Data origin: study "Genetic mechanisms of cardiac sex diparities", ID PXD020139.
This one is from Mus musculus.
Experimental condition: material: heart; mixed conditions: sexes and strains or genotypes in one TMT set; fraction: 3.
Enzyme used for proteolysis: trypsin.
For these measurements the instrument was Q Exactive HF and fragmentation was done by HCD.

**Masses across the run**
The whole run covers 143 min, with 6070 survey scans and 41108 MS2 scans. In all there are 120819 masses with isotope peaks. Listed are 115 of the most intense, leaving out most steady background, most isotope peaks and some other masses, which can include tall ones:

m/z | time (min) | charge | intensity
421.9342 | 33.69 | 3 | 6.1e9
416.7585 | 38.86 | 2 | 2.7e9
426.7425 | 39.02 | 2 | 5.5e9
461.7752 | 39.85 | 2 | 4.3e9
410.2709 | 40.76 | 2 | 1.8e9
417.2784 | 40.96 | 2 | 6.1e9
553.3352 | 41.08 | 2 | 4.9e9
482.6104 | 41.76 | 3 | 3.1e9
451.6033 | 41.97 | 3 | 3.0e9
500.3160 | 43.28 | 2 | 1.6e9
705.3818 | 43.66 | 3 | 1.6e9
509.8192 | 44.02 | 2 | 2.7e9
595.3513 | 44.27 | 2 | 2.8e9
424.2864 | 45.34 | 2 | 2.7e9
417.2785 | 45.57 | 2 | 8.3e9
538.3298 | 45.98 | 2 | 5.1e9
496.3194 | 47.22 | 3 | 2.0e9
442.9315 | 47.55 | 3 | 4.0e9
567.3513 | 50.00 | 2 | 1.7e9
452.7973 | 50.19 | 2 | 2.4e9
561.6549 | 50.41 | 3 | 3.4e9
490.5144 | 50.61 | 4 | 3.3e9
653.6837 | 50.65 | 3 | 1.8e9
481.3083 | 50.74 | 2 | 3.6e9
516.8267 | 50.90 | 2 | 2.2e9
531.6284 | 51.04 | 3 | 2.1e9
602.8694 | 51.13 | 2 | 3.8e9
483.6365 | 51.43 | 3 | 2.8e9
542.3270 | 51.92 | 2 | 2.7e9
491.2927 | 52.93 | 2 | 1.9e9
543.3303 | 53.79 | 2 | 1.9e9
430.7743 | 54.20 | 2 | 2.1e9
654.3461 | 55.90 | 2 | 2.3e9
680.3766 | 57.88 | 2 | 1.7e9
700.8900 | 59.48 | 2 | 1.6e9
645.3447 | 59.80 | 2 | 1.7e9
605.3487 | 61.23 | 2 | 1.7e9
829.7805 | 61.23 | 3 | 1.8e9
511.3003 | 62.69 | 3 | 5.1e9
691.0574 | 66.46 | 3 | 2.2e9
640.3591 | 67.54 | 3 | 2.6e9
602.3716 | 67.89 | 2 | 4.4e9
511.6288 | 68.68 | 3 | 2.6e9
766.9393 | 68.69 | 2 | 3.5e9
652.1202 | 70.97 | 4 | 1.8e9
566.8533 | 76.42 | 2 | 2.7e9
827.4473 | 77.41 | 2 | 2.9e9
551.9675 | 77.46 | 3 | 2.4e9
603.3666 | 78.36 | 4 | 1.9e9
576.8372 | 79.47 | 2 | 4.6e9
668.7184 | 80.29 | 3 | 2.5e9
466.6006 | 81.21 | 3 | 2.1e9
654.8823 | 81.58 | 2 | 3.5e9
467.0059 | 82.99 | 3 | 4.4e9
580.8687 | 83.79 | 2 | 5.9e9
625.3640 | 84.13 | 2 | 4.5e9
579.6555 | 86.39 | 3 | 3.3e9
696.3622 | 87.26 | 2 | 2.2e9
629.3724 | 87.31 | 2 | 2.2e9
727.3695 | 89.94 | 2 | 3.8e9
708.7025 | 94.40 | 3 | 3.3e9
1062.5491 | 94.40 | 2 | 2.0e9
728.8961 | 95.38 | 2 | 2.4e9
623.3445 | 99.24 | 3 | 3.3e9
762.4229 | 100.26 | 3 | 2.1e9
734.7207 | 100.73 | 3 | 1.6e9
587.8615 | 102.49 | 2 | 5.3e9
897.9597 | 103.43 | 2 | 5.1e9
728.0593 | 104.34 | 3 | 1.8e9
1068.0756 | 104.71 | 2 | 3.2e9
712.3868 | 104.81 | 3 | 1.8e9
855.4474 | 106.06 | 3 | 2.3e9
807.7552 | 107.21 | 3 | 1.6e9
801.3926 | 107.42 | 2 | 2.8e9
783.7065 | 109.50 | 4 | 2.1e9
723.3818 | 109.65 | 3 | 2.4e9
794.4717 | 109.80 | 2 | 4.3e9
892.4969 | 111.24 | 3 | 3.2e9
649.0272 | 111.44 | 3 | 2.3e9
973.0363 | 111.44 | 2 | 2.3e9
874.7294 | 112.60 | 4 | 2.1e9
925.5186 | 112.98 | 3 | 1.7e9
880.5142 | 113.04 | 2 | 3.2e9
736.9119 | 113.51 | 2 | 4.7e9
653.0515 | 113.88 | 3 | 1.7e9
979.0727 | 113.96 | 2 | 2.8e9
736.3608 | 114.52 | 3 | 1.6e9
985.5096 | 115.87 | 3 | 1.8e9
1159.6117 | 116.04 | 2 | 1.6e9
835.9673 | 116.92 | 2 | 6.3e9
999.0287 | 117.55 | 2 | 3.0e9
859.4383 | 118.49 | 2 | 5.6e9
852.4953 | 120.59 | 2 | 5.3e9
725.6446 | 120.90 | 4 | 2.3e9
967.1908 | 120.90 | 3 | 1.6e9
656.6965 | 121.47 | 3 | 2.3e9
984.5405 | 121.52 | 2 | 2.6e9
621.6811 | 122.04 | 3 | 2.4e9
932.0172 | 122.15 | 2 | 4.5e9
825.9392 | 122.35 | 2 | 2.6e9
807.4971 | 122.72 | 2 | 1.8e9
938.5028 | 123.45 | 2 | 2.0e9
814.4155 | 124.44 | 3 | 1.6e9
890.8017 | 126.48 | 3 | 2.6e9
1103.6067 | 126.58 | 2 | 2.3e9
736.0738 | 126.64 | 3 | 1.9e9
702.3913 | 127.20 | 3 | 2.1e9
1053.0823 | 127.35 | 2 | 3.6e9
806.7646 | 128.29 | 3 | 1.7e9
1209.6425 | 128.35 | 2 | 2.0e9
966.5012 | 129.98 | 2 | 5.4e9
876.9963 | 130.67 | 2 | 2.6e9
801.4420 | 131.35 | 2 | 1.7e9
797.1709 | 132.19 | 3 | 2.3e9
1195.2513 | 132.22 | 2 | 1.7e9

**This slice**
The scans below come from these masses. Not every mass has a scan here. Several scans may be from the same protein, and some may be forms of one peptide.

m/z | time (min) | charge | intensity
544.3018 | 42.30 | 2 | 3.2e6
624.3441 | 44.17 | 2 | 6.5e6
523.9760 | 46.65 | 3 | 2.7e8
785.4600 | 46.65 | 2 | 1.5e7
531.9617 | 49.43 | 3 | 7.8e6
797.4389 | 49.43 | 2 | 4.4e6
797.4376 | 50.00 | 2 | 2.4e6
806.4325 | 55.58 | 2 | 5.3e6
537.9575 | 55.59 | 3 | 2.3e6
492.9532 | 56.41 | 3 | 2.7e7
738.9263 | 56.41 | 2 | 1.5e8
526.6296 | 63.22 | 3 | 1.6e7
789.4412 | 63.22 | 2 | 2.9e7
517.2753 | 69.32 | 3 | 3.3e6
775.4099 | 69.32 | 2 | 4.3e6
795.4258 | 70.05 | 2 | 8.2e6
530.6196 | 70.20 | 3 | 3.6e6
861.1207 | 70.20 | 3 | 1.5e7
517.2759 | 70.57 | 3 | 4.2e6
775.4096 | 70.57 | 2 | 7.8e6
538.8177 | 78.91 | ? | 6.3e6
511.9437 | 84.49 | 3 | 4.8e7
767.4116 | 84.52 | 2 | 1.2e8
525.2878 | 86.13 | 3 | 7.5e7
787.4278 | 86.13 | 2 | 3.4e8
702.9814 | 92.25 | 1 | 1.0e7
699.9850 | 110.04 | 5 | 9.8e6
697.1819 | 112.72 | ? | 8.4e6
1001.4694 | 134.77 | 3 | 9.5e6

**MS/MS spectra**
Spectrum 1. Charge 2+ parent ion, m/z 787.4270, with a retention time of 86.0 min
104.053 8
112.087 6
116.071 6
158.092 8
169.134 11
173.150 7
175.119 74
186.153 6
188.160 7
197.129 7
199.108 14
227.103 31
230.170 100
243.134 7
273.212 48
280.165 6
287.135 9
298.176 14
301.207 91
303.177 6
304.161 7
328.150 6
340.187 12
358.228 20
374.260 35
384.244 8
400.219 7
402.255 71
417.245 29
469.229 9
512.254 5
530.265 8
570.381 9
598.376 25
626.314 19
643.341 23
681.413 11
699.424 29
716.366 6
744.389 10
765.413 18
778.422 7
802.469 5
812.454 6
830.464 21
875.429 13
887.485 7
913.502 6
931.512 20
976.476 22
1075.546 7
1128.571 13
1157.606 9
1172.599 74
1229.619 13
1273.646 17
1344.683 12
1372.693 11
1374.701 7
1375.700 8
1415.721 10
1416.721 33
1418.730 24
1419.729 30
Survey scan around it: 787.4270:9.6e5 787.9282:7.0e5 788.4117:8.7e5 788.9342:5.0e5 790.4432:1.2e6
Ions assigned: 175.119 [y1 +R], 304.161 [y2 +E], 417.245 [y3 +I], 643.341 [y5 +PE], 744.389 [y6 +T], 875.429 [y7 +M], 976.476 [y8 +T], 1075.546 [y9 +V], 1172.599 [y10 +P], 1273.646 [y11 +T], 301.207 [b1 +(+229.16)-A], 402.255 [b2 +T], 598.376 [b4 +PV], 699.424 [b5 +T], 830.464 [b6 +M], 931.512 [b7 +T], 1157.606 [b9 +PE], 158.092 [y1-NH3], 287.135 [y2-NH3], 400.219 [y3-NH3], 626.314 [y5-NH3], 384.244 [b2-H2O], 681.413 [b5-H2O], 812.454 [b6-H2O], 913.502 [b7-H2O], 273.212 [a1], 374.260 [a2], 570.381 [a4], 802.469 [a6], 778.422 [p-H2O++], 169.134 [internal-PV-CO], 197.129 [internal-PV], 199.108 [internal-TP], 227.103 [internal-PE], 243.134 [internal-EI], 280.165 [internal-TPV-H2O], 298.176 [internal-TPV], 328.150 [internal-TPE], 340.187 [internal-PEI], 469.229 [internal-PEIE], 530.265 [internal-PVTMT], 104.053 [imm M], 112.087 [imm R-NH3], 230.170 [tag ion]
Best match: (+229.16)-ATPVTMTPEIER, probability 0.99
Source protein: Nebulette (Nebl, B7ZCI2)

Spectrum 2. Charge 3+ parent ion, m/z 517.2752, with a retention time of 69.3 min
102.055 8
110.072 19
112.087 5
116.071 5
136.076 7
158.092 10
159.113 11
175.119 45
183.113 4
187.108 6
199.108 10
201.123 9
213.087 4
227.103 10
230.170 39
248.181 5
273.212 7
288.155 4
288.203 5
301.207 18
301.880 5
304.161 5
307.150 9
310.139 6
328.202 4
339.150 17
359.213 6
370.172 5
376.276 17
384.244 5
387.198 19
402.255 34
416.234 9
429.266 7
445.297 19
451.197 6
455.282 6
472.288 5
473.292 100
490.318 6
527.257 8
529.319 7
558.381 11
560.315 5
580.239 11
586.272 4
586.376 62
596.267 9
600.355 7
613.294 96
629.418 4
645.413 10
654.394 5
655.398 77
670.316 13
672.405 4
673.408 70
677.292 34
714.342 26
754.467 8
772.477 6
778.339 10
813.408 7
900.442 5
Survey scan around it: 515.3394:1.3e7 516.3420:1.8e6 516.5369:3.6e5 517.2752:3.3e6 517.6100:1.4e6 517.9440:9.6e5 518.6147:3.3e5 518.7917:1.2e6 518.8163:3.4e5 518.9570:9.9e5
Ions assigned: 175.119 [y1 +R], 304.161 [y2 +E], 451.197 [y3 +M(+15.99)], 580.239 [y4 +E], 677.292 [y5 +P], 339.150 [y5++], 778.339 [y6 +T], 301.207 [b1 +(+229.16)-A], 402.255 [b2 +T], 473.292 [b3 +A], 586.376 [b4 +L], 673.408 [b5 +S], 772.477 [b6 +V], 158.092 [y1-NH3], 387.198 [y3-CH4SO], 613.294 [y5-CH4SO], 307.150 [y5-CH4SO++], 714.342 [y6-CH4SO], 813.408 [y7-CH4SO], 900.442 [y8-CH4SO], 384.244 [b2-H2O], 455.282 [b3-H2O], 655.398 [b5-H2O], 754.467 [b6-H2O], 273.212 [a1], 445.297 [a3], 558.381 [a4], 645.413 [a5], 159.113 [internal-SV-CO], 183.113 [internal-LS-H2O], 187.108 [internal-SV], 199.108 [internal-TP], 201.123 [internal-LS], 227.103 [internal-PE], 288.155 [internal-SVT], 102.055 [imm E], 112.087 [imm R-NH3], 230.170 [tag ion]
Best match: (+229.16)-ATALSVTPEM(+15.99)ER, probability 0.99
Source protein: Nebulette (Nebl, B7ZCI2)

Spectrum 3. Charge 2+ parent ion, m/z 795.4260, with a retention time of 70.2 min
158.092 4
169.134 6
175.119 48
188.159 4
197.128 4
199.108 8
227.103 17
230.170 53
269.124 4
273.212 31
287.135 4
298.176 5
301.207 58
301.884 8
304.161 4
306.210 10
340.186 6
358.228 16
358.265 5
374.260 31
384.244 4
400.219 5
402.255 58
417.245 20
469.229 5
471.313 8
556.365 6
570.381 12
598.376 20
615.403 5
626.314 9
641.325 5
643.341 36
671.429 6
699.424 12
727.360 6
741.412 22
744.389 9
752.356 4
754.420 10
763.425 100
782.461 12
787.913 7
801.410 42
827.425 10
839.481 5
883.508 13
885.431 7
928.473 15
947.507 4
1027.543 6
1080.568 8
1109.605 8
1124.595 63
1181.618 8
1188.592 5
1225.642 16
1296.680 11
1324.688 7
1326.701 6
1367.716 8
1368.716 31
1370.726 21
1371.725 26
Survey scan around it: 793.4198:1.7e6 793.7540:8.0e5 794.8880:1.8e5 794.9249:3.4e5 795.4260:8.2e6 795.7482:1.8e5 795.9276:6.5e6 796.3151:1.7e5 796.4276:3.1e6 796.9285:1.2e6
Compared with scan 1, the neutral mass is about 16.00 Da heavier. The peaks in common include that scan's b2, b4, b5, y1, y2, y3, y5 and y6. Moved by the same mass: that scan's b7 to 947.507, y10 to 1188.592.
Ions assigned: 175.119 [y1 +R], 304.161 [y2 +E], 417.245 [y3 +I], 643.341 [y5 +PE], 744.389 [y6 +T], 1188.592 [y10], 301.207 [b1 +(+229.16)-A], 402.255 [b2 +T], 598.376 [b4 +PV], 699.424 [b5 +T], 947.507 [b7 +M(+15.99)T], 158.092 [y1-NH3], 287.135 [y2-NH3], 400.219 [y3-NH3], 626.314 [y5-NH3], 727.360 [y6-NH3], 827.425 [y7-CH4SO], 928.473 [y8-CH4SO], 1027.543 [y9-CH4SO], 1124.595 [y10-CH4SO], 1225.642 [y11-CH4SO], 384.244 [b2-H2O], 782.461 [b6-CH4SO], 883.508 [b7-CH4SO], 1109.605 [b9-CH4SO], 273.212 [a1], 374.260 [a2], 471.313 [a3], 570.381 [a4], 671.429 [a5], 763.425 [p-CH4SO++], 298.176 [internal-TPV], 340.186 [internal-PEI], 469.229 [internal-PEIE], 230.170 [tag ion]
Best match: (+229.16)-ATPVTM(+15.99)TPEIER, probability 0.99
Source protein: Nebulette (Nebl, B7ZCI2)

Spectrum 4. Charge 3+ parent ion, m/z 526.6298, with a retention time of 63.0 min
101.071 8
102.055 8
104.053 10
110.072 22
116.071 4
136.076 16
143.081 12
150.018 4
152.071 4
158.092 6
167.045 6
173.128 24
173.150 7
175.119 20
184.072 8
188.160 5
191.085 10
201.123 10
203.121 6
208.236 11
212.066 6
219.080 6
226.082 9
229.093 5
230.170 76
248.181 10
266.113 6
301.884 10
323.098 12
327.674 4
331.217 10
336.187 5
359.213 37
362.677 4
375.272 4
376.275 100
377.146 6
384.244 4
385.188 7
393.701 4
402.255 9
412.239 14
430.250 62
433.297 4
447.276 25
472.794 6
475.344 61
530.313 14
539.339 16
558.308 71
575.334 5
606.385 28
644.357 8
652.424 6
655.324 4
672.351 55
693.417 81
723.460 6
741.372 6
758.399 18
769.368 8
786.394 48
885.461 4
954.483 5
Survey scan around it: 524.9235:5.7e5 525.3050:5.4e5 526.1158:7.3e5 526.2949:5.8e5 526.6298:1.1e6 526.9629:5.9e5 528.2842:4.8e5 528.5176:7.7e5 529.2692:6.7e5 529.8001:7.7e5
Ions assigned: 376.275 [y1 +K(+229.16)], 475.344 [y2 +V], 606.385 [y3 +M], 693.417 [y4 +S], 359.213 [b1 +(+229.16)-E], 430.250 [b2 +A], 558.308 [b3 +Q], 672.351 [b4 +N], 786.394 [b5 +N], 885.461 [b6 +V], 412.239 [b2-H2O], 655.324 [b4-NH3], 769.368 [b5-NH3], 954.483 [b7-H2O], 331.217 [a1], 402.255 [a2], 530.313 [a3], 644.357 [a4], 758.399 [a5], 191.085 [internal-SM-CO], 219.080 [internal-SM], 229.093 [internal-NN], 101.071 [imm Q], 102.055 [imm E], 104.053 [imm M], 230.170 [tag ion]
Best match: (+229.16)-EAQNNVSMVK(+229.16), probability 0.99
Source protein: Nebulette (Nebl, B7ZCI2)

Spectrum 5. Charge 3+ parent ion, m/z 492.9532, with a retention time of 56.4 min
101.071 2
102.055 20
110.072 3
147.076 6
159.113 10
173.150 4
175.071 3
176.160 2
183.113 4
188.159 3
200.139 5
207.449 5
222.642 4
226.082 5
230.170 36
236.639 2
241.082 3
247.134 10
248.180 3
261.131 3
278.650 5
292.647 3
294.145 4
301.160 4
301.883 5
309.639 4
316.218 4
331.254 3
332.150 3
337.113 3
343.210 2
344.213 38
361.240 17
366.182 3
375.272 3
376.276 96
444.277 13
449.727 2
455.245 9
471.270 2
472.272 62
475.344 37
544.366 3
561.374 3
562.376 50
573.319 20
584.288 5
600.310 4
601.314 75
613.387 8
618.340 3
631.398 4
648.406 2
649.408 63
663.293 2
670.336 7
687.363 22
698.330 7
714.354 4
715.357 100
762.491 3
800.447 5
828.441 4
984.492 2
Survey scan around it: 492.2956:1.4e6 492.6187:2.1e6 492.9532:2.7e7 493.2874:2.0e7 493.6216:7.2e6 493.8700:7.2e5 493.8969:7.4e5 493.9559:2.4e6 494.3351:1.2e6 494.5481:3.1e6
Ions assigned: 376.276 [y1 +K(+229.16)], 475.344 [y2 +V], 562.376 [y3 +S], 649.408 [y4 +S], 762.491 [y5 +I], 344.213 [b1 +(+229.16)-N], 472.272 [b2 +Q], 601.314 [b3 +E], 715.357 [b4 +N], 828.441 [b5 +I], 544.366 [y3-H2O], 631.398 [y4-H2O], 455.245 [b2-NH3], 584.288 [b3-NH3], 698.330 [b4-NH3], 984.492 [b7-H2O], 316.218 [a1], 444.277 [a2], 573.319 [a3], 687.363 [a4], 800.447 [a5], 147.076 [internal-SS-CO], 175.071 [internal-SS], 101.071 [imm Q], 102.055 [imm E], 230.170 [tag ion]
Best match: (+229.16)-NQENISSVK(+229.16), probability 0.99
Source protein: Nebulette (Nebl, B7ZCI2)

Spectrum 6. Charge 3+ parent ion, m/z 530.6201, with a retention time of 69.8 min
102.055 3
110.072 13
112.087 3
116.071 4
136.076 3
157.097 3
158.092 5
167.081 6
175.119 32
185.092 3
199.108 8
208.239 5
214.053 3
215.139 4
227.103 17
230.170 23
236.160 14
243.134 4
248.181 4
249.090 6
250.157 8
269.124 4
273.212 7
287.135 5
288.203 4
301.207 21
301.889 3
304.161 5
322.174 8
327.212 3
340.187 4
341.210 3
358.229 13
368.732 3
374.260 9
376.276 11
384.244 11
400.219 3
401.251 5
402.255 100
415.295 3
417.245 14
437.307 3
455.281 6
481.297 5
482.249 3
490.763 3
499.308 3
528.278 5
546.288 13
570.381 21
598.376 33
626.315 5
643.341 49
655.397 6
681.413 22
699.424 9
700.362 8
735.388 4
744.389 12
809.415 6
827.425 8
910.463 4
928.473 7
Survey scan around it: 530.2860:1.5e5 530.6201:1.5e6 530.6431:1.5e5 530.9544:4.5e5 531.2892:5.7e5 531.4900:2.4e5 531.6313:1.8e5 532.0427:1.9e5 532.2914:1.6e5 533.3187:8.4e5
The same neutral mass as scan 3, at another charge and at about the same time. Recurring here: that scan's b2, b4, b5, y1, y2, y3, y5 and y6.
Ions assigned: 175.119 [y1 +R], 304.161 [y2 +E], 417.245 [y3 +I], 546.288 [y4 +E], 643.341 [y5 +P], 322.174 [y5++], 744.389 [y6 +T], 301.207 [b1 +(+229.16)-A], 402.255 [b2 +T], 499.308 [b3 +P], 598.376 [b4 +V], 699.424 [b5 +T], 158.092 [y1-NH3], 287.135 [y2-NH3], 400.219 [y3-NH3], 528.278 [y4-H2O], 626.315 [y5-NH3], 827.425 [y7-CH4SO], 928.473 [y8-CH4SO], 384.244 [b2-H2O], 481.297 [b3-H2O], 681.413 [b5-H2O], 273.212 [a1], 374.260 [a2], 570.381 [a4], 199.108 [internal-TP], 215.139 [internal-EI-CO], 227.103 [internal-PE], 243.134 [internal-EI], 249.090 [internal-TM(+15.99)], 340.187 [internal-PEI], 102.055 [imm E], 112.087 [imm R-NH3], 230.170 [tag ion]
Best match: (+229.16)-ATPVTM(+15.99)TPEIER, probability 0.99
Source protein: Nebulette (Nebl, B7ZCI2)

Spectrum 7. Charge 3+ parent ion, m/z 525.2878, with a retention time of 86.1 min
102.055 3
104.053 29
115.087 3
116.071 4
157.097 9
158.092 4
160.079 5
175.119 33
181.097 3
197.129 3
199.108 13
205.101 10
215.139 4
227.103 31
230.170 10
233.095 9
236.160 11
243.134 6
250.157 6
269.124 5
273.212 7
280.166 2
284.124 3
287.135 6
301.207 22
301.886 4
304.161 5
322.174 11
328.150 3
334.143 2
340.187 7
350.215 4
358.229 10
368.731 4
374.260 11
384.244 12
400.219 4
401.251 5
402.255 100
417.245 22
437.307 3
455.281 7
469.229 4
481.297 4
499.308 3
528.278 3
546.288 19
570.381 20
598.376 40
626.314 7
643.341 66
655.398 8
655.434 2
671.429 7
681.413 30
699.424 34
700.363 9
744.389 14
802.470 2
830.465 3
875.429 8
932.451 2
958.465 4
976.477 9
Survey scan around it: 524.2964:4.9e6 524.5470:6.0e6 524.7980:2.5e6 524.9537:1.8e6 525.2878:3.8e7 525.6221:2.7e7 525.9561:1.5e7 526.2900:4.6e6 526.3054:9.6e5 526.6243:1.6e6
The same neutral mass as scan 1, in a different charge state and at about the same time. Shared peaks include that scan's b6, y1, y2, y3, y5, y6, y7 and y8.
Ions assigned: 175.119 [y1 +R], 304.161 [y2 +E], 417.245 [y3 +I], 546.288 [y4 +E], 643.341 [y5 +P], 322.174 [y5++], 744.389 [y6 +T], 875.429 [y7 +M], 976.477 [y8 +T], 301.207 [b1 +(+229.16)-A], 402.255 [b2 +T], 499.308 [b3 +P], 598.376 [b4 +V], 699.424 [b5 +T], 830.465 [b6 +M], 158.092 [y1-NH3], 287.135 [y2-NH3], 400.219 [y3-NH3], 528.278 [y4-H2O], 626.314 [y5-NH3], 958.465 [y8-H2O], 384.244 [b2-H2O], 481.297 [b3-H2O], 681.413 [b5-H2O], 273.212 [a1], 374.260 [a2], 570.381 [a4], 671.429 [a5], 802.470 [a6], 181.097 [internal-TP-H2O], 197.129 [internal-PV], 199.108 [internal-TP], 205.101 [internal-TM-CO], 215.139 [internal-EI-CO], 227.103 [internal-PE], 233.095 [internal-TM], 243.134 [internal-EI], 328.150 [internal-TPE], 334.143 [internal-TMT], 340.187 [internal-PEI], 469.229 [internal-PEIE], 102.055 [imm E], 104.053 [imm M], 230.170 [tag ion]
Best match: (+229.16)-ATPVTMTPEIER, probability 0.99
Source protein: Nebulette (Nebl, B7ZCI2)

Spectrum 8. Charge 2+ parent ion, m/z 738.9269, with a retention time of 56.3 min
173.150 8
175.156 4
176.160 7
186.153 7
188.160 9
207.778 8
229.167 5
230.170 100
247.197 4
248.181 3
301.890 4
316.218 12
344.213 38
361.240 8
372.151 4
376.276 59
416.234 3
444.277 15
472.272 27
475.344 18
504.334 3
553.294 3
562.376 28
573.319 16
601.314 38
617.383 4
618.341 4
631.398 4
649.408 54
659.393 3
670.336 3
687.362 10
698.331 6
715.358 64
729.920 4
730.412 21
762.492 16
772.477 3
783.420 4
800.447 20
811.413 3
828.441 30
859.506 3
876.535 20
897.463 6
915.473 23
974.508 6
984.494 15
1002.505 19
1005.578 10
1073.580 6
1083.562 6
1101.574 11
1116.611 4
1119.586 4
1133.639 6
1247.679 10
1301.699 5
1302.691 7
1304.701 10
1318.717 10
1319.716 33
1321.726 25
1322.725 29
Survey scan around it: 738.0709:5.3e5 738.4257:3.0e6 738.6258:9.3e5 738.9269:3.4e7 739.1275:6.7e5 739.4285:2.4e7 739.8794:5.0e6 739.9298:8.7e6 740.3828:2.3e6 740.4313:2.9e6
The same neutral mass as scan 5, in a different charge state and at about the same time. Recurring here: that scan's b3, b4, b5, y1, y2, y3, y4 and y5.
Ions assigned: 376.276 [y1 +K(+229.16)], 475.344 [y2 +V], 562.376 [y3 +S], 649.408 [y4 +S], 762.492 [y5 +I], 876.535 [y6 +N], 1005.578 [y7 +E], 1133.639 [y8 +Q], 344.213 [b1 +(+229.16)-N], 472.272 [b2 +Q], 601.314 [b3 +E], 715.358 [b4 +N], 828.441 [b5 +I], 915.473 [b6 +S], 1002.505 [b7 +S], 1101.574 [b8 +V], 631.398 [y4-H2O], 859.506 [y6-NH3], 1116.611 [y8-NH3], 698.331 [b4-NH3], 811.413 [b5-NH3], 897.463 [b6-H2O], 984.494 [b7-H2O], 1083.562 [b8-H2O], 316.218 [a1], 444.277 [a2], 573.319 [a3], 687.362 [a4], 800.447 [a5], 974.508 [a7], 1073.580 [a8], 729.920 [p-H2O++], 730.412 [p-NH3++], 372.151 [internal-QEN], 230.170 [tag ion]
Best match: (+229.16)-NQENISSVK(+229.16), probability 0.99
Source protein: Nebulette (Nebl, B7ZCI2)

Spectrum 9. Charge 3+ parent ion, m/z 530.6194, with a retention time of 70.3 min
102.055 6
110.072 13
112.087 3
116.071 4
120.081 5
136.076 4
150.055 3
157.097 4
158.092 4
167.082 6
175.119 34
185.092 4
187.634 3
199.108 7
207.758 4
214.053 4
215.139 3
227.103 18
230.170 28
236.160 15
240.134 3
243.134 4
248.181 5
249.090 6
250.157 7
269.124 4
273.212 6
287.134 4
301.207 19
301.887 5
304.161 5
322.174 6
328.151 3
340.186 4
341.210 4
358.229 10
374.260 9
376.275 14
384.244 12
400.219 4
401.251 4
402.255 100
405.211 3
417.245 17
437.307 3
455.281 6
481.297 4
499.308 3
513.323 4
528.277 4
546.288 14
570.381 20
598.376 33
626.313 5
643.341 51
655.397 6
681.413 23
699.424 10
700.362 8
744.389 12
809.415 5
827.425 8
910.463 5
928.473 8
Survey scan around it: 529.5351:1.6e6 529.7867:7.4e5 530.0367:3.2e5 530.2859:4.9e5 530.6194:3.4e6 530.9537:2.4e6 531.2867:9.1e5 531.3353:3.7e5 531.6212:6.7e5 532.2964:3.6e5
The same neutral mass as scan 3, in a different charge state and at about the same time. Recurring here: that scan's b2, b4, b5, y1, y2, y3, y5 and y6.
Ions assigned: 175.119 [y1 +R], 304.161 [y2 +E], 417.245 [y3 +I], 546.288 [y4 +E], 643.341 [y5 +P], 322.174 [y5++], 744.389 [y6 +T], 301.207 [b1 +(+229.16)-A], 402.255 [b2 +T], 499.308 [b3 +P], 598.376 [b4 +V], 699.424 [b5 +T], 158.092 [y1-NH3], 287.134 [y2-NH3], 400.219 [y3-NH3], 528.277 [y4-H2O], 626.313 [y5-NH3], 827.425 [y7-CH4SO], 928.473 [y8-CH4SO], 384.244 [b2-H2O], 481.297 [b3-H2O], 681.413 [b5-H2O], 273.212 [a1], 374.260 [a2], 570.381 [a4], 199.108 [internal-TP], 215.139 [internal-EI-CO], 227.103 [internal-PE], 243.134 [internal-EI], 249.090 [internal-TM(+15.99)], 328.151 [internal-TPE], 340.186 [internal-PEI], 102.055 [imm E], 112.087 [imm R-NH3], 230.170 [tag ion]
Best match: (+229.16)-ATPVTM(+15.99)TPEIER, probability 0.99
Source protein: Nebulette (Nebl, B7ZCI2)

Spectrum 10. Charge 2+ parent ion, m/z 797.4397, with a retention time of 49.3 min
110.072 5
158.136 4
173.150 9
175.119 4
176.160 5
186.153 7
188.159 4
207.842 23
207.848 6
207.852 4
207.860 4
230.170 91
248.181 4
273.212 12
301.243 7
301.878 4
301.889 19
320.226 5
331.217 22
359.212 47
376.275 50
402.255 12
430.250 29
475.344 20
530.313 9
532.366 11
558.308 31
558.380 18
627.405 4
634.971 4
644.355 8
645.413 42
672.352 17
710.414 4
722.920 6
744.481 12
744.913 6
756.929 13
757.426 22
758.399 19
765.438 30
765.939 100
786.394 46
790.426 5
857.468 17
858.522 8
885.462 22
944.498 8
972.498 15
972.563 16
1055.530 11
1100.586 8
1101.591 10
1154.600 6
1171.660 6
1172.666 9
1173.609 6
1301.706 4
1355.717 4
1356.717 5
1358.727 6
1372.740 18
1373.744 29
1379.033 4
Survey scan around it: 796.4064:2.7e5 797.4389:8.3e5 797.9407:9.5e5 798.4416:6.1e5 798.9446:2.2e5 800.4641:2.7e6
Relative to scan 4, the neutral mass is about 16.00 Da heavier. Shared peaks include that scan's b1, b2, b3, b4, b5, b6, y1 and y2.
Ions assigned: 376.275 [y1 +K(+229.16)], 475.344 [y2 +V], 359.212 [b1 +(+229.16)-E], 430.250 [b2 +A], 558.308 [b3 +Q], 672.352 [b4 +N], 786.394 [b5 +N], 885.462 [b6 +V], 972.498 [b7 +S], 558.380 [y3-CH4SO], 645.413 [y4-CH4SO], 744.481 [y5-CH4SO], 858.522 [y6-CH4SO], 972.563 [y7-CH4SO], 1171.660 [y9-CH4SO], 1055.530 [b8-CH4SO], 1154.600 [b9-CH4SO], 331.217 [a1], 402.255 [a2], 530.313 [a3], 644.355 [a4], 758.399 [a5], 857.468 [a6], 944.498 [a7], 765.438 [p-CH4SO++], 230.170 [tag ion]
Best match: (+229.16)-EAQNNVSM(+15.99)VK(+229.16), probability 0.99
Source protein: Nebulette (Nebl, B7ZCI2)

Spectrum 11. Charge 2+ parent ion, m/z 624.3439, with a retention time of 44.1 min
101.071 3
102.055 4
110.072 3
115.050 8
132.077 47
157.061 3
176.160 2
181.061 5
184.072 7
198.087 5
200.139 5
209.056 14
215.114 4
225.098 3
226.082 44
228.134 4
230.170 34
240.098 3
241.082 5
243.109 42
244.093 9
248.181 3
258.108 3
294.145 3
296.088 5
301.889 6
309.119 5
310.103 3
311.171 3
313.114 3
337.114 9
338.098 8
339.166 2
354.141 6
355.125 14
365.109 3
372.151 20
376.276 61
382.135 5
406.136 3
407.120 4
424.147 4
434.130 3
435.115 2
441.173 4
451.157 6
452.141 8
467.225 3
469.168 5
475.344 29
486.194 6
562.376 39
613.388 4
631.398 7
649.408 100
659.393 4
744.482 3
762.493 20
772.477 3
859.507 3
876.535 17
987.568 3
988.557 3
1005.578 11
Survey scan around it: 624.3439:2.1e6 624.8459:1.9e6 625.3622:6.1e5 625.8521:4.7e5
Against scan 5, the neutral mass is about 229.16 Da lighter. The peaks in common include scan 5's y1, y2, y3, y4 and y5. Moved by the same mass: that scan's b2 to 243.109, b3 to 372.151, b4 to 486.194.
Ions assigned: 376.276 [y1 +K(+229.16)], 475.344 [y2 +V], 562.376 [y3 +S], 649.408 [y4 +S], 762.493 [y5 +I], 876.535 [y6 +N], 1005.578 [y7 +E], 243.109 [b2 +NQ], 372.151 [b3 +E], 486.194 [b4 +N], 631.398 [y4-H2O], 744.482 [y5-H2O], 859.507 [y6-NH3], 987.568 [y7-H2O], 988.557 [y7-NH3], 225.098 [b2-H2O], 226.082 [b2-NH3], 354.141 [b3-H2O], 355.125 [b3-NH3], 469.168 [b4-NH3], 215.114 [a2], 200.139 [internal-NI-CO], 228.134 [internal-NI], 240.098 [internal-QE-H2O], 244.093 [internal-EN], 258.108 [internal-QE], 101.071 [imm Q], 102.055 [imm E], 230.170 [tag ion]
Best match: NQENISSVK(+229.16), probability 0.99
Source protein: Nebulette (Nebl, B7ZCI2)

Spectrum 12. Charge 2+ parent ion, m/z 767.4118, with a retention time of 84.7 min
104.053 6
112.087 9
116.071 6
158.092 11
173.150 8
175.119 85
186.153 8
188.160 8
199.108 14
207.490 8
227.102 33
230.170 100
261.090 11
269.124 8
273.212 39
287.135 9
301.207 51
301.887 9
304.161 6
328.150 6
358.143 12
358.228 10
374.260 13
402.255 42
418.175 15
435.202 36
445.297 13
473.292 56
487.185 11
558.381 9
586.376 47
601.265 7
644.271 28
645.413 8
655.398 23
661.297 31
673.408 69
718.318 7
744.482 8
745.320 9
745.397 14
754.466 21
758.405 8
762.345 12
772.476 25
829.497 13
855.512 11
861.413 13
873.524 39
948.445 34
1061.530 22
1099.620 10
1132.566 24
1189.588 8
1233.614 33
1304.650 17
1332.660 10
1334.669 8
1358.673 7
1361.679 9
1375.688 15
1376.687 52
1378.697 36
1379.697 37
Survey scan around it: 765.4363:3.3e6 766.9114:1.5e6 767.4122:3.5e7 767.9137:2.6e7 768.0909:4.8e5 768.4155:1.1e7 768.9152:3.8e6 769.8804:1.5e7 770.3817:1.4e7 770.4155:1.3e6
Against scan 2, this peptide measures about 15.99 Da lighter. Shared peaks include scan 2's b1, b2, b3, b4, b5, b6, y1 and y2. Shifted by that mass: scan 2's y3 to 435.202, y5 to 661.297, y6 to 762.345.
Ions assigned: 175.119 [y1 +R], 304.161 [y2 +E], 435.202 [y3 +M], 661.297 [y5 +PE], 762.345 [y6 +T], 861.413 [y7 +V], 948.445 [y8 +S], 1061.530 [y9 +L], 1132.566 [y10 +A], 1233.614 [y11 +T], 301.207 [b1 +(+229.16)-A], 402.255 [b2 +T], 473.292 [b3 +A], 586.376 [b4 +L], 673.408 [b5 +S], 772.476 [b6 +V], 873.524 [b7 +T], 1099.620 [b9 +PE], 158.092 [y1-NH3], 287.135 [y2-NH3], 418.175 [y3-NH3], 644.271 [y5-NH3], 745.320 [y6-NH3], 655.398 [b5-H2O], 754.466 [b6-H2O], 855.512 [b7-H2O], 273.212 [a1], 374.260 [a2], 445.297 [a3], 558.381 [a4], 645.413 [a5], 744.482 [a6], 758.405 [p-H2O++], 199.108 [internal-TP], 227.102 [internal-PE], 261.090 [internal-EM], 328.150 [internal-TPE], 358.143 [internal-PEM], 487.185 [internal-PEME], 104.053 [imm M], 112.087 [imm R-NH3], 230.170 [tag ion]
Best match: (+229.16)-ATALSVTPEMER, probability 0.99
Source protein: Nebulette (Nebl, B7ZCI2)

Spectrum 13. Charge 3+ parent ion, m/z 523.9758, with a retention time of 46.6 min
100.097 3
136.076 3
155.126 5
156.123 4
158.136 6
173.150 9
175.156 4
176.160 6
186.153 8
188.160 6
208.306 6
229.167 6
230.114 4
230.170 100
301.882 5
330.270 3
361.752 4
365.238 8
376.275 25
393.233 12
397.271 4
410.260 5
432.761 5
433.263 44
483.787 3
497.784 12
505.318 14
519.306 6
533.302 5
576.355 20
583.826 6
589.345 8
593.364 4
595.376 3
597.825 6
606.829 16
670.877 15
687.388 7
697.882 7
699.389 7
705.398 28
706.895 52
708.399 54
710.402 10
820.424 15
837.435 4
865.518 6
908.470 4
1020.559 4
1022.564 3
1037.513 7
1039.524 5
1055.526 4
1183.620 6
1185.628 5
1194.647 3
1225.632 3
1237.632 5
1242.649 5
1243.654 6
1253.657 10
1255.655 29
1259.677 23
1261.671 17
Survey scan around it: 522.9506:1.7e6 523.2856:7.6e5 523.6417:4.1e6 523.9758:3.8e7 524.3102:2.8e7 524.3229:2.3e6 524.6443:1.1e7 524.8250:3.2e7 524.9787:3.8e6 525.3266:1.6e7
Ions assigned: 376.275 [y1 +K(+229.16)], 505.318 [y2 +E], 576.355 [y3 +A], 705.398 [y4 +E], 820.424 [y5 +D], 589.345 [y6++ +K(+229.16)], 393.233 [b1 +(+229.16)-Y], 865.518 [b3 +K(+229.16)D], 433.263 [b3++], 497.784 [b4++ +E], 533.302 [b5++ +A], 1194.647 [b6 +E], 597.825 [b6++], 687.388 [y4-H2O], 365.238 [a1], 136.076 [imm Y], 230.170 [tag ion]
Best match: (+229.16)-YK(+229.16)DEAEK(+229.16), probability 0.99
Source protein: Nebulette (Nebl, B7ZCI2)

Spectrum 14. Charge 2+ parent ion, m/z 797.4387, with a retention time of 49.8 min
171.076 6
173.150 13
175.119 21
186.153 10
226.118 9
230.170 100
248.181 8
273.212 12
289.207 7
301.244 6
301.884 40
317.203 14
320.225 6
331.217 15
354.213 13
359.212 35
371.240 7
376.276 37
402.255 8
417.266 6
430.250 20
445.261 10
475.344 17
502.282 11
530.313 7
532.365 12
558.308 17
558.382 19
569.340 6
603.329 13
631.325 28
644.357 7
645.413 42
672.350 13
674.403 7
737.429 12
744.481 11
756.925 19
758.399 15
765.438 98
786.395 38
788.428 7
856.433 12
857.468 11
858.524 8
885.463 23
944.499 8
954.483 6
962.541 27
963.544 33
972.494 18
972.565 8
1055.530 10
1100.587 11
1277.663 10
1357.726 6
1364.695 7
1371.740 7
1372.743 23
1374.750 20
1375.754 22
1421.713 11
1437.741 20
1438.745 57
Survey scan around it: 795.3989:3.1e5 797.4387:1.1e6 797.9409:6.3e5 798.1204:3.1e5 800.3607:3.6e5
The same precursor as scan 10. Recurring here: scan 10's b2, b3, b4, b5, b6, b7, y1 and y2.
Ions assigned: 376.276 [y1 +K(+229.16)], 475.344 [y2 +V], 359.212 [b1 +(+229.16)-E], 430.250 [b2 +A], 558.308 [b3 +Q], 672.350 [b4 +N], 786.395 [b5 +N], 885.463 [b6 +V], 972.494 [b7 +S], 558.382 [y3-CH4SO], 645.413 [y4-CH4SO], 744.481 [y5-CH4SO], 858.524 [y6-CH4SO], 972.565 [y7-CH4SO], 954.483 [b7-H2O], 1055.530 [b8-CH4SO], 331.217 [a1], 402.255 [a2], 530.313 [a3], 644.357 [a4], 758.399 [a5], 857.468 [a6], 944.499 [a7], 765.438 [p-CH4SO++], 788.428 [p-H2O++], 230.170 [tag ion]
Best match: (+229.16)-EAQNNVSM(+15.99)VK(+229.16), probability 0.99
Source protein: Nebulette (Nebl, B7ZCI2)

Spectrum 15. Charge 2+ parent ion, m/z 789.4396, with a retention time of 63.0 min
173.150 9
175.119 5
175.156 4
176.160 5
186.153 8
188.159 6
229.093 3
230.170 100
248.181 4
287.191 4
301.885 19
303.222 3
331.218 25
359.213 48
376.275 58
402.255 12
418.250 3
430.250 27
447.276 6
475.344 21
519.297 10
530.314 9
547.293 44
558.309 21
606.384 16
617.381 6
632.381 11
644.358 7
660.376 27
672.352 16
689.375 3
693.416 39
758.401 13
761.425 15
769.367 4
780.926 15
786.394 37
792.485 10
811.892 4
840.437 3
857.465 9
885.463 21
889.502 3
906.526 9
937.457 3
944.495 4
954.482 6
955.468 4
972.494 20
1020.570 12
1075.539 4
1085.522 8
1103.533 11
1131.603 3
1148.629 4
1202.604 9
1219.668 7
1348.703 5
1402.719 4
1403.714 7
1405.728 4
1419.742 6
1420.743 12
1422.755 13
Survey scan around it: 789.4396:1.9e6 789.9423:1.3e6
Same neutral mass as scan 4, at another charge and at about the same time. Shared peaks include that scan's b3, b4, b5, b6, y1, y2, y3 and y4.
Ions assigned: 376.275 [y1 +K(+229.16)], 475.344 [y2 +V], 606.384 [y3 +M], 693.416 [y4 +S], 792.485 [y5 +V], 906.526 [y6 +N], 1020.570 [y7 +N], 1148.629 [y8 +Q], 1219.668 [y9 +A], 359.213 [b1 +(+229.16)-E], 430.250 [b2 +A], 558.309 [b3 +Q], 672.352 [b4 +N], 786.394 [b5 +N], 885.463 [b6 +V], 972.494 [b7 +S], 1103.533 [b8 +M], 1202.604 [b9 +V], 889.502 [y6-NH3], 1131.603 [y8-NH3], 769.367 [b5-NH3], 954.482 [b7-H2O], 955.468 [b7-NH3], 1085.522 [b8-H2O], 331.218 [a1], 402.255 [a2], 530.314 [a3], 644.358 [a4], 758.401 [a5], 857.465 [a6], 944.495 [a7], 1075.539 [a8], 780.926 [p-NH3++], 229.093 [internal-NN], 230.170 [tag ion]
Best match: (+229.16)-EAQNNVSMVK(+229.16), probability 0.99
Source protein: Nebulette (Nebl, B7ZCI2)

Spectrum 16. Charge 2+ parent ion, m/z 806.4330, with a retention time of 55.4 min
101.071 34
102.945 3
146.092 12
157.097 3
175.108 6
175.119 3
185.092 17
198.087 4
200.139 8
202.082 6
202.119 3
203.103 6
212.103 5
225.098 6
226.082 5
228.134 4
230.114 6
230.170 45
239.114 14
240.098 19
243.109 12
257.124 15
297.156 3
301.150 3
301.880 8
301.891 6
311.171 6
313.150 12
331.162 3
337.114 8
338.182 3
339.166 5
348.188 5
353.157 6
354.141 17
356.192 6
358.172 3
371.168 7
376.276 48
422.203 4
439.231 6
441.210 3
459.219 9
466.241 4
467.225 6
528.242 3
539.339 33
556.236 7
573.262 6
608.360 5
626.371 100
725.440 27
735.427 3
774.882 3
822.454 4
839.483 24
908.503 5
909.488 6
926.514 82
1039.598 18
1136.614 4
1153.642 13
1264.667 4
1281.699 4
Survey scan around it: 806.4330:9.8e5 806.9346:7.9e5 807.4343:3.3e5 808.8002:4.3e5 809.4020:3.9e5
Ions assigned: 376.276 [y1 +K(+229.16)], 539.339 [y2 +Y], 626.371 [y3 +S], 725.440 [y4 +V], 839.483 [y5 +N], 926.514 [y6 +S], 1039.598 [y7 +I], 1153.642 [y8 +N], 1281.699 [y9 +Q], 203.103 [b2 +TT], 331.162 [b3 +Q], 459.219 [b4 +Q], 573.262 [b5 +N], 608.360 [y3-H2O], 822.454 [y5-NH3], 908.503 [y6-H2O], 909.488 [y6-NH3], 1136.614 [y8-NH3], 1264.667 [y9-NH3], 185.092 [b2-H2O], 313.150 [b3-H2O], 441.210 [b4-H2O], 556.236 [b5-NH3], 175.108 [a2], 200.139 [internal-NI-CO], 202.082 [internal-SN], 202.119 [internal-TQ-CO], 212.103 [internal-TQ-H2O], 228.134 [internal-NI], 230.114 [internal-TQ], 243.109 [internal-QN], 257.124 [internal-QQ], 301.150 [internal-SNV], 356.192 [internal-QNI], 358.172 [internal-TQQ], 371.168 [internal-QQN], 101.071 [imm Q], 230.170 [tag ion]
Best match: TTQQNISNVSYK(+229.16), probability 0.99
Source protein: Nebulette (Nebl, B7ZCI2)

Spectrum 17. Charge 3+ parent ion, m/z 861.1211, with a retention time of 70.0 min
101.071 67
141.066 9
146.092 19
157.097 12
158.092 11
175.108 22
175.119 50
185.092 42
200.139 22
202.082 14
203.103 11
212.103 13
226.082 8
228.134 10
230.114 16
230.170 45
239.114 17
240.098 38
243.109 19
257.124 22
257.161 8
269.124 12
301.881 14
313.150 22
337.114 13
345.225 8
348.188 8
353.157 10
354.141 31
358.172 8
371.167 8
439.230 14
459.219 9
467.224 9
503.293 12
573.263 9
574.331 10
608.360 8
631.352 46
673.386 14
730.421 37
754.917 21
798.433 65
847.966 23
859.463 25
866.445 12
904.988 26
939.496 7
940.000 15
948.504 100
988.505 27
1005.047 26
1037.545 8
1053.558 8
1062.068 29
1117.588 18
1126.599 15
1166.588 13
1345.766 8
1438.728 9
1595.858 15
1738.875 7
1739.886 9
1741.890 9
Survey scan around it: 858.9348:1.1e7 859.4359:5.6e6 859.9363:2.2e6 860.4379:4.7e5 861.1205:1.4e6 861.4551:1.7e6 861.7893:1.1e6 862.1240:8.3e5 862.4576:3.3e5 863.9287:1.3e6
Against scan 16, this peptide measures about 969.49 Da heavier. The peaks in common include that scan's b2, b4 and b5. Moved by the same mass: scan 16's y1 to 1345.766 (y11 here), y3 to 1595.858 (y13 here).
Ions assigned: 175.119 [y1 +R], 345.225 [y3 +AV], 503.293 [y5 +GT], 574.331 [y6 +A], 631.352 [y7 +G], 730.421 [y8 +V], 859.463 [y9 +E], 988.505 [y10 +E], 1345.766 [y11 +K(+229.16)], 673.386 [y11++], 754.917 [y12++ +Y], 1595.858 [y13 +S], 798.433 [y13++], 847.966 [y14++ +V], 904.988 [y15++ +N], 948.504 [y16++ +S], 1005.047 [y17++ +I], 1062.068 [y18++ +N], 203.103 [b2 +TT], 459.219 [b4 +QQ], 573.263 [b5 +N], 158.092 [y1-NH3], 257.161 [y2-NH3], 939.496 [y16-H2O++], 940.000 [y16-NH3++], 1053.558 [y18-NH3++], 1117.588 [y19-NH3++], 185.092 [b2-H2O], 313.150 [b3-H2O], 175.108 [a2], 157.097 [internal-VG], 200.139 [internal-NI-CO], 202.082 [internal-SN], 212.103 [internal-TQ-H2O], 228.134 [internal-NI], 230.114 [internal-TQ], 243.109 [internal-QN], 257.124 [internal-QQ], 358.172 [internal-TQQ], 371.167 [internal-QQN], 608.360 [internal-SYK(+229.16)], 101.071 [imm Q], 230.170 [tag ion]
Best match: TTQQNISNVSYK(+229.16)EEVGAGTAVR, probability 0.99
Source protein: Nebulette (Nebl, B7ZCI2)

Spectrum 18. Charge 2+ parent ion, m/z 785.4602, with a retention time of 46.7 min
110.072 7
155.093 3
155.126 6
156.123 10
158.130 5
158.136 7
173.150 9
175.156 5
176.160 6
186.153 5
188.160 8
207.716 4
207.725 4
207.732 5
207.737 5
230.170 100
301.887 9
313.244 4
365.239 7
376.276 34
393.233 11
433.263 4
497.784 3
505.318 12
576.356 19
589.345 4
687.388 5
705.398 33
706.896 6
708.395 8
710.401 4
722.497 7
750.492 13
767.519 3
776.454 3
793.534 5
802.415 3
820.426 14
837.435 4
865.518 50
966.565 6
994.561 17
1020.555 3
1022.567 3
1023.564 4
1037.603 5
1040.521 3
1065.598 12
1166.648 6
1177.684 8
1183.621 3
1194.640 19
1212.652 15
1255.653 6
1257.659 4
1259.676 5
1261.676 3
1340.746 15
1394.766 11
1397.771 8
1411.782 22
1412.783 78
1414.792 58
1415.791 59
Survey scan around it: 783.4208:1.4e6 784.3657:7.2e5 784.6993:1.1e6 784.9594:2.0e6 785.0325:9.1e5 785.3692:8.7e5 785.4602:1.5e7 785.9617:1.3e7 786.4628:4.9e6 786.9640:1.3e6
The same neutral mass as scan 13, at another charge and at about the same time. The peaks in common include that scan's b4++, b6, y1, y2, y3, y4, y5 and y6++.
Ions assigned: 376.276 [y1 +K(+229.16)], 505.318 [y2 +E], 576.356 [y3 +A], 705.398 [y4 +E], 820.426 [y5 +D], 1177.684 [y6 +K(+229.16)], 589.345 [y6++], 393.233 [b1 +(+229.16)-Y], 750.492 [b2 +K(+229.16)], 865.518 [b3 +D], 994.561 [b4 +E], 497.784 [b4++], 1065.598 [b5 +A], 1194.640 [b6 +E], 687.388 [y4-H2O], 802.415 [y5-H2O], 365.239 [a1], 722.497 [a2], 966.565 [a4], 1037.603 [a5], 1166.648 [a6], 776.454 [p-H2O++], 230.170 [tag ion]
Best match: (+229.16)-YK(+229.16)DEAEK(+229.16), probability 0.99
Source protein: Nebulette (Nebl, B7ZCI2)

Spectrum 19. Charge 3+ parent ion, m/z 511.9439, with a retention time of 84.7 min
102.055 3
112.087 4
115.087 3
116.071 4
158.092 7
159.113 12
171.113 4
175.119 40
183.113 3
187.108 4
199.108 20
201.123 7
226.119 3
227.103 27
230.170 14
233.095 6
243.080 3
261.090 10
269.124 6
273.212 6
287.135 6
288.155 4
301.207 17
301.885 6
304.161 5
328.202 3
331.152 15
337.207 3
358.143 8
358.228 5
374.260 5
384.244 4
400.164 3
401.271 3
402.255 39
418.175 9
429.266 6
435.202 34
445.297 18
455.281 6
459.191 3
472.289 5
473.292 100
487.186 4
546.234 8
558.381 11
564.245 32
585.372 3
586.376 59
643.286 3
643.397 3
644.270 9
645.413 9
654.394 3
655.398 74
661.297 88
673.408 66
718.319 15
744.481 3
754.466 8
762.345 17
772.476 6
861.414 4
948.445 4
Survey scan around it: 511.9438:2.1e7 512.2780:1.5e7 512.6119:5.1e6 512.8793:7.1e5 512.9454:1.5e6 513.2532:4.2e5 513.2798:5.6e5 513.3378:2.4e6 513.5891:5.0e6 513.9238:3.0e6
Same neutral mass as scan 12, in a different charge state and at about the same time. The peaks in common include scan 12's b6, y1, y2, y3, y5, y6, y7 and y8.
Ions assigned: 175.119 [y1 +R], 304.161 [y2 +E], 435.202 [y3 +M], 564.245 [y4 +E], 661.297 [y5 +P], 331.152 [y5++], 762.345 [y6 +T], 861.414 [y7 +V], 948.445 [y8 +S], 301.207 [b1 +(+229.16)-A], 402.255 [b2 +T], 473.292 [b3 +A], 586.376 [b4 +L], 673.408 [b5 +S], 772.476 [b6 +V], 158.092 [y1-NH3], 287.135 [y2-NH3], 418.175 [y3-NH3], 546.234 [y4-H2O], 643.286 [y5-H2O], 644.270 [y5-NH3], 384.244 [b2-H2O], 455.281 [b3-H2O], 655.398 [b5-H2O], 754.466 [b6-H2O], 273.212 [a1], 374.260 [a2], 445.297 [a3], 558.381 [a4], 645.413 [a5], 744.481 [a6], 159.113 [internal-SV-CO], 171.113 [internal-TP-CO], 183.113 [internal-LS-H2O], 187.108 [internal-SV], 199.108 [internal-TP], 201.123 [internal-LS], 227.103 [internal-PE], 233.095 [internal-EM-CO], 243.080 [internal-EM-H2O], 261.090 [internal-EM], 288.155 [internal-SVT], 358.143 [internal-PEM], 459.191 [internal-TPEM], 487.186 [internal-PEME], 102.055 [imm E], 112.087 [imm R-NH3], 230.170 [tag ion]
Best match: (+229.16)-ATALSVTPEMER, probability 0.99
Source protein: Nebulette (Nebl, B7ZCI2)

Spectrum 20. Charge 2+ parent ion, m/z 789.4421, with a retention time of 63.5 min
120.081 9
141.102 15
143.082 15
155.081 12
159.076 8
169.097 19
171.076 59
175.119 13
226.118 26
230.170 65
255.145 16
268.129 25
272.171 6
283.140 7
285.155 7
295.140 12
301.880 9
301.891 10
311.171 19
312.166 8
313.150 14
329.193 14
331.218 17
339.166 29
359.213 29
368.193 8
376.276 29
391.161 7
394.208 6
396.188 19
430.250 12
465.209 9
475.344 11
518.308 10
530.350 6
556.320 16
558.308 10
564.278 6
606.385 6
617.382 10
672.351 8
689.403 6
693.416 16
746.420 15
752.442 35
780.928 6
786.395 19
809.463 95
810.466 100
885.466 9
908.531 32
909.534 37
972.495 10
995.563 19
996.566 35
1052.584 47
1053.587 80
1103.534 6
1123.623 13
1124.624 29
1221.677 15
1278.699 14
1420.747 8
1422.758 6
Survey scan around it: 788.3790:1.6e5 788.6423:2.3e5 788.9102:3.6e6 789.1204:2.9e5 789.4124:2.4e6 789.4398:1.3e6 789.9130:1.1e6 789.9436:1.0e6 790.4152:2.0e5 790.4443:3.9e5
Same neutral mass as scan 4, in a different charge state and at about the same time. The peaks in common include scan 4's b3, b4, b5, b6, y1, y2, y3 and y4.
Ions assigned: 376.276 [y1 +K(+229.16)], 475.344 [y2 +V], 606.385 [y3 +M], 693.416 [y4 +S], 359.213 [b1 +(+229.16)-E], 430.250 [b2 +A], 558.308 [b3 +Q], 672.351 [b4 +N], 786.395 [b5 +N], 885.466 [b6 +V], 972.495 [b7 +S], 1103.534 [b8 +M], 331.218 [a1], 780.928 [p-NH3++], 230.170 [tag ion]
Best match: (+229.16)-EAQNNVSMVK(+229.16), probability 0.90
Source protein: Nebulette (Nebl, B7ZCI2)

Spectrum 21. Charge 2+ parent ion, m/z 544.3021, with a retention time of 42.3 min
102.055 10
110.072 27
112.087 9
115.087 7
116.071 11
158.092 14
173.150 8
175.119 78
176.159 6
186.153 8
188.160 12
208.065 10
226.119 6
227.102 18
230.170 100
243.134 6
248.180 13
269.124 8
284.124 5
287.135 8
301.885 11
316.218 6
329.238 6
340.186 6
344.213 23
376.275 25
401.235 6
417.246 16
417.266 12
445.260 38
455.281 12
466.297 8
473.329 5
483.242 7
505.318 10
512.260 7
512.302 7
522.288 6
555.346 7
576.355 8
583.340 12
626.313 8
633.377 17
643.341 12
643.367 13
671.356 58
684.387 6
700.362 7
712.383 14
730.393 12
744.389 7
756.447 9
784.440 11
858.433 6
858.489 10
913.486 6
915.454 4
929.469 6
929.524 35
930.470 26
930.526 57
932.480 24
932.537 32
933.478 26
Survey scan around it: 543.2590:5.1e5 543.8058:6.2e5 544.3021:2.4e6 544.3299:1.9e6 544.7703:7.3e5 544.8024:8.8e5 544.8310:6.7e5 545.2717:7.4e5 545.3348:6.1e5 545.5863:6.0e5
Ions assigned: 175.119 [y1 +R], 417.246 [y3 +IE], 643.341 [y5 +PE], 744.389 [y6 +T], 344.213 [b1 +(+229.16)-N], 445.260 [b2 +T], 671.356 [b4 +PE], 784.440 [b5 +I], 913.486 [b6 +E], 158.092 [y1-NH3], 287.135 [y2-NH3], 626.313 [y5-NH3], 316.218 [a1], 417.266 [a2], 756.447 [a5], 340.186 [internal-PEI], 102.055 [imm E], 112.087 [imm R-NH3], 230.170 [tag ion]
Best match: (+229.16)-NTPEIER, probability 0.95
Source protein: Nebulette (Nebl, B7ZCI2)

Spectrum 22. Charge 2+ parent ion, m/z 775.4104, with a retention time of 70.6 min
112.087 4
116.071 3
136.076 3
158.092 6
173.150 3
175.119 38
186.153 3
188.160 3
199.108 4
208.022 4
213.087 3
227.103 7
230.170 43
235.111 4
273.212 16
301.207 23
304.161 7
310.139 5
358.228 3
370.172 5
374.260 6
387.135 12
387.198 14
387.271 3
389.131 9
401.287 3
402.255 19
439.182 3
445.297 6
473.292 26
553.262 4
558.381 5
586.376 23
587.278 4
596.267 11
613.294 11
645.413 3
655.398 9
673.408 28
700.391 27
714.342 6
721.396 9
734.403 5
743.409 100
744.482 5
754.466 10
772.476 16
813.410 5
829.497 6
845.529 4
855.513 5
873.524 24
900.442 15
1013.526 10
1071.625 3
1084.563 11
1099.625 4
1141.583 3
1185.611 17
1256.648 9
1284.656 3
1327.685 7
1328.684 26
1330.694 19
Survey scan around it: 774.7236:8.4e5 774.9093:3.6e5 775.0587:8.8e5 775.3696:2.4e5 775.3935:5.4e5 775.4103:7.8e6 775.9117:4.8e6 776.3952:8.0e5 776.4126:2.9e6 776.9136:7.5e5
Same neutral mass as scan 2, in a different charge state. The peaks in common include scan 2's b1, b2, b3, b4, b5, b6, y1 and y2.
Ions assigned: 175.119 [y1 +R], 304.161 [y2 +E], 301.207 [b1 +(+229.16)-A], 402.255 [b2 +T], 473.292 [b3 +A], 586.376 [b4 +L], 673.408 [b5 +S], 772.476 [b6 +V], 873.524 [b7 +T], 1099.625 [b9 +PE], 158.092 [y1-NH3], 387.198 [y3-CH4SO], 613.294 [y5-CH4SO], 714.342 [y6-CH4SO], 813.410 [y7-CH4SO], 900.442 [y8-CH4SO], 1013.526 [y9-CH4SO], 1084.563 [y10-CH4SO], 1185.611 [y11-CH4SO], 655.398 [b5-H2O], 754.466 [b6-H2O], 855.513 [b7-H2O], 273.212 [a1], 374.260 [a2], 445.297 [a3], 558.381 [a4], 645.413 [a5], 744.482 [a6], 845.529 [a7], 1071.625 [a9], 743.409 [p-CH4SO++], 112.087 [imm R-NH3], 230.170 [tag ion]
Best match: (+229.16)-ATALSVTPEM(+15.99)ER, probability 0.99
Source protein: Nebulette (Nebl, B7ZCI2)

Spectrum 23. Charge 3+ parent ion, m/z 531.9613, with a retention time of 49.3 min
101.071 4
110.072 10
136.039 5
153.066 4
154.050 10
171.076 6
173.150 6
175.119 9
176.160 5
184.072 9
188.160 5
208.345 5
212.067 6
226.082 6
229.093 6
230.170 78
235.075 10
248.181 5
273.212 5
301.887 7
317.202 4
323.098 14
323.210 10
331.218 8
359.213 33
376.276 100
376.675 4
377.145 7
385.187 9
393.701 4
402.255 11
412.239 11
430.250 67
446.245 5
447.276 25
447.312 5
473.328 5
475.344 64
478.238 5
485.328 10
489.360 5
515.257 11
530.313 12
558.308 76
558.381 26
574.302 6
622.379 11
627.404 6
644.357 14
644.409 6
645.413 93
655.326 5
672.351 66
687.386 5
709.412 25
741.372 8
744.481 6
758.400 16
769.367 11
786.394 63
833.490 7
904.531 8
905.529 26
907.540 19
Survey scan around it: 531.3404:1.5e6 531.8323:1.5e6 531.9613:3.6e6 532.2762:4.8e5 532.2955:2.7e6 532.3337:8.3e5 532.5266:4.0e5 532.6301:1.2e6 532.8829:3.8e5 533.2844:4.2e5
Same neutral mass as scan 14, at another charge and at about the same time. The peaks in common include that scan's b1, b2, b3, b4, b5, y1 and y2.
Ions assigned: 376.276 [y1 +K(+229.16)], 475.344 [y2 +V], 622.379 [y3 +M(+15.99)], 709.412 [y4 +S], 359.213 [b1 +(+229.16)-E], 430.250 [b2 +A], 558.308 [b3 +Q], 672.351 [b4 +N], 786.394 [b5 +N], 558.381 [y3-CH4SO], 645.413 [y4-CH4SO], 744.481 [y5-CH4SO], 574.302 [y8-NH3++], 412.239 [b2-H2O], 655.326 [b4-NH3], 769.367 [b5-NH3], 331.218 [a1], 402.255 [a2], 530.313 [a3], 644.357 [a4], 758.400 [a5], 229.093 [internal-NN], 235.075 [internal-SM(+15.99)], 101.071 [imm Q], 230.170 [tag ion]
Best match: (+229.16)-EAQNNVSM(+15.99)VK(+229.16), probability 0.99
Source protein: Nebulette (Nebl, B7ZCI2)

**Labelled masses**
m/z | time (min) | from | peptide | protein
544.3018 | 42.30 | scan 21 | (+229.16)-NTPEIER | Nebl
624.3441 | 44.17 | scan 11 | NQENISSVK(+229.16) | Nebl
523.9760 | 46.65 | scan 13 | (+229.16)-YK(+229.16)DEAEK(+229.16) | Nebl
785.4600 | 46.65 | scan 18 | (+229.16)-YK(+229.16)DEAEK(+229.16) | Nebl
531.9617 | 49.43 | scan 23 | (+229.16)-EAQNNVSM(+15.99)VK(+229.16) | Nebl
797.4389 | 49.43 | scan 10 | (+229.16)-EAQNNVSM(+15.99)VK(+229.16) | Nebl
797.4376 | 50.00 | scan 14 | (+229.16)-EAQNNVSM(+15.99)VK(+229.16) | Nebl
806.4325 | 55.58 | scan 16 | TTQQNISNVSYK(+229.16) | Nebl
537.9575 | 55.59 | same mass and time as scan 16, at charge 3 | TTQQNISNVSYK(+229.16) | Nebl
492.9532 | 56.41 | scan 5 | (+229.16)-NQENISSVK(+229.16) | Nebl
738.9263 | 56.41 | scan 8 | (+229.16)-NQENISSVK(+229.16) | Nebl
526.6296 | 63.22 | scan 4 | (+229.16)-EAQNNVSMVK(+229.16) | Nebl
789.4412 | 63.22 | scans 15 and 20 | (+229.16)-EAQNNVSMVK(+229.16) | Nebl
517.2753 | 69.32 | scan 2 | (+229.16)-ATALSVTPEM(+15.99)ER | Nebl
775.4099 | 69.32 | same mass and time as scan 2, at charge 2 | (+229.16)-ATALSVTPEM(+15.99)ER | Nebl
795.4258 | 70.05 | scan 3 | (+229.16)-ATPVTM(+15.99)TPEIER | Nebl
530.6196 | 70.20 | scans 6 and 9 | (+229.16)-ATPVTM(+15.99)TPEIER | Nebl
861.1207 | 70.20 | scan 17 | TTQQNISNVSYK(+229.16)EEVGAGTAVR | Nebl
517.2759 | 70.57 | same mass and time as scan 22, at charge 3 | (+229.16)-ATALSVTPEM(+15.99)ER | Nebl
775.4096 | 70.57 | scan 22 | (+229.16)-ATALSVTPEM(+15.99)ER | Nebl
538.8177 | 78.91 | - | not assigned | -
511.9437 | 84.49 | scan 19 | (+229.16)-ATALSVTPEMER | Nebl
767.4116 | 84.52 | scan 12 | (+229.16)-ATALSVTPEMER | Nebl
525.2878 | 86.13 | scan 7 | (+229.16)-ATPVTMTPEIER | Nebl
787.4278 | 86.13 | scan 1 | (+229.16)-ATPVTMTPEIER | Nebl
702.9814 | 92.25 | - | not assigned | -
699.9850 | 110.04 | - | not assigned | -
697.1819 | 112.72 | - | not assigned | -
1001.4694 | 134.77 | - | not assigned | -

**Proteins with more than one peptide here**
- Scans 1, 2, 3, 4, 5, 6, 7, 8, 9, 10, 11, 12, 13, 14, 15, 16, 17, 18, 19, 20, 21, 22 and 23: 8 peptides of Nebulette (Nebl, B7ZCI2). These scans cover residues 560-566, 585-613, 664-675, 726-737, 741-749 and 775-784 of its 1014 residues.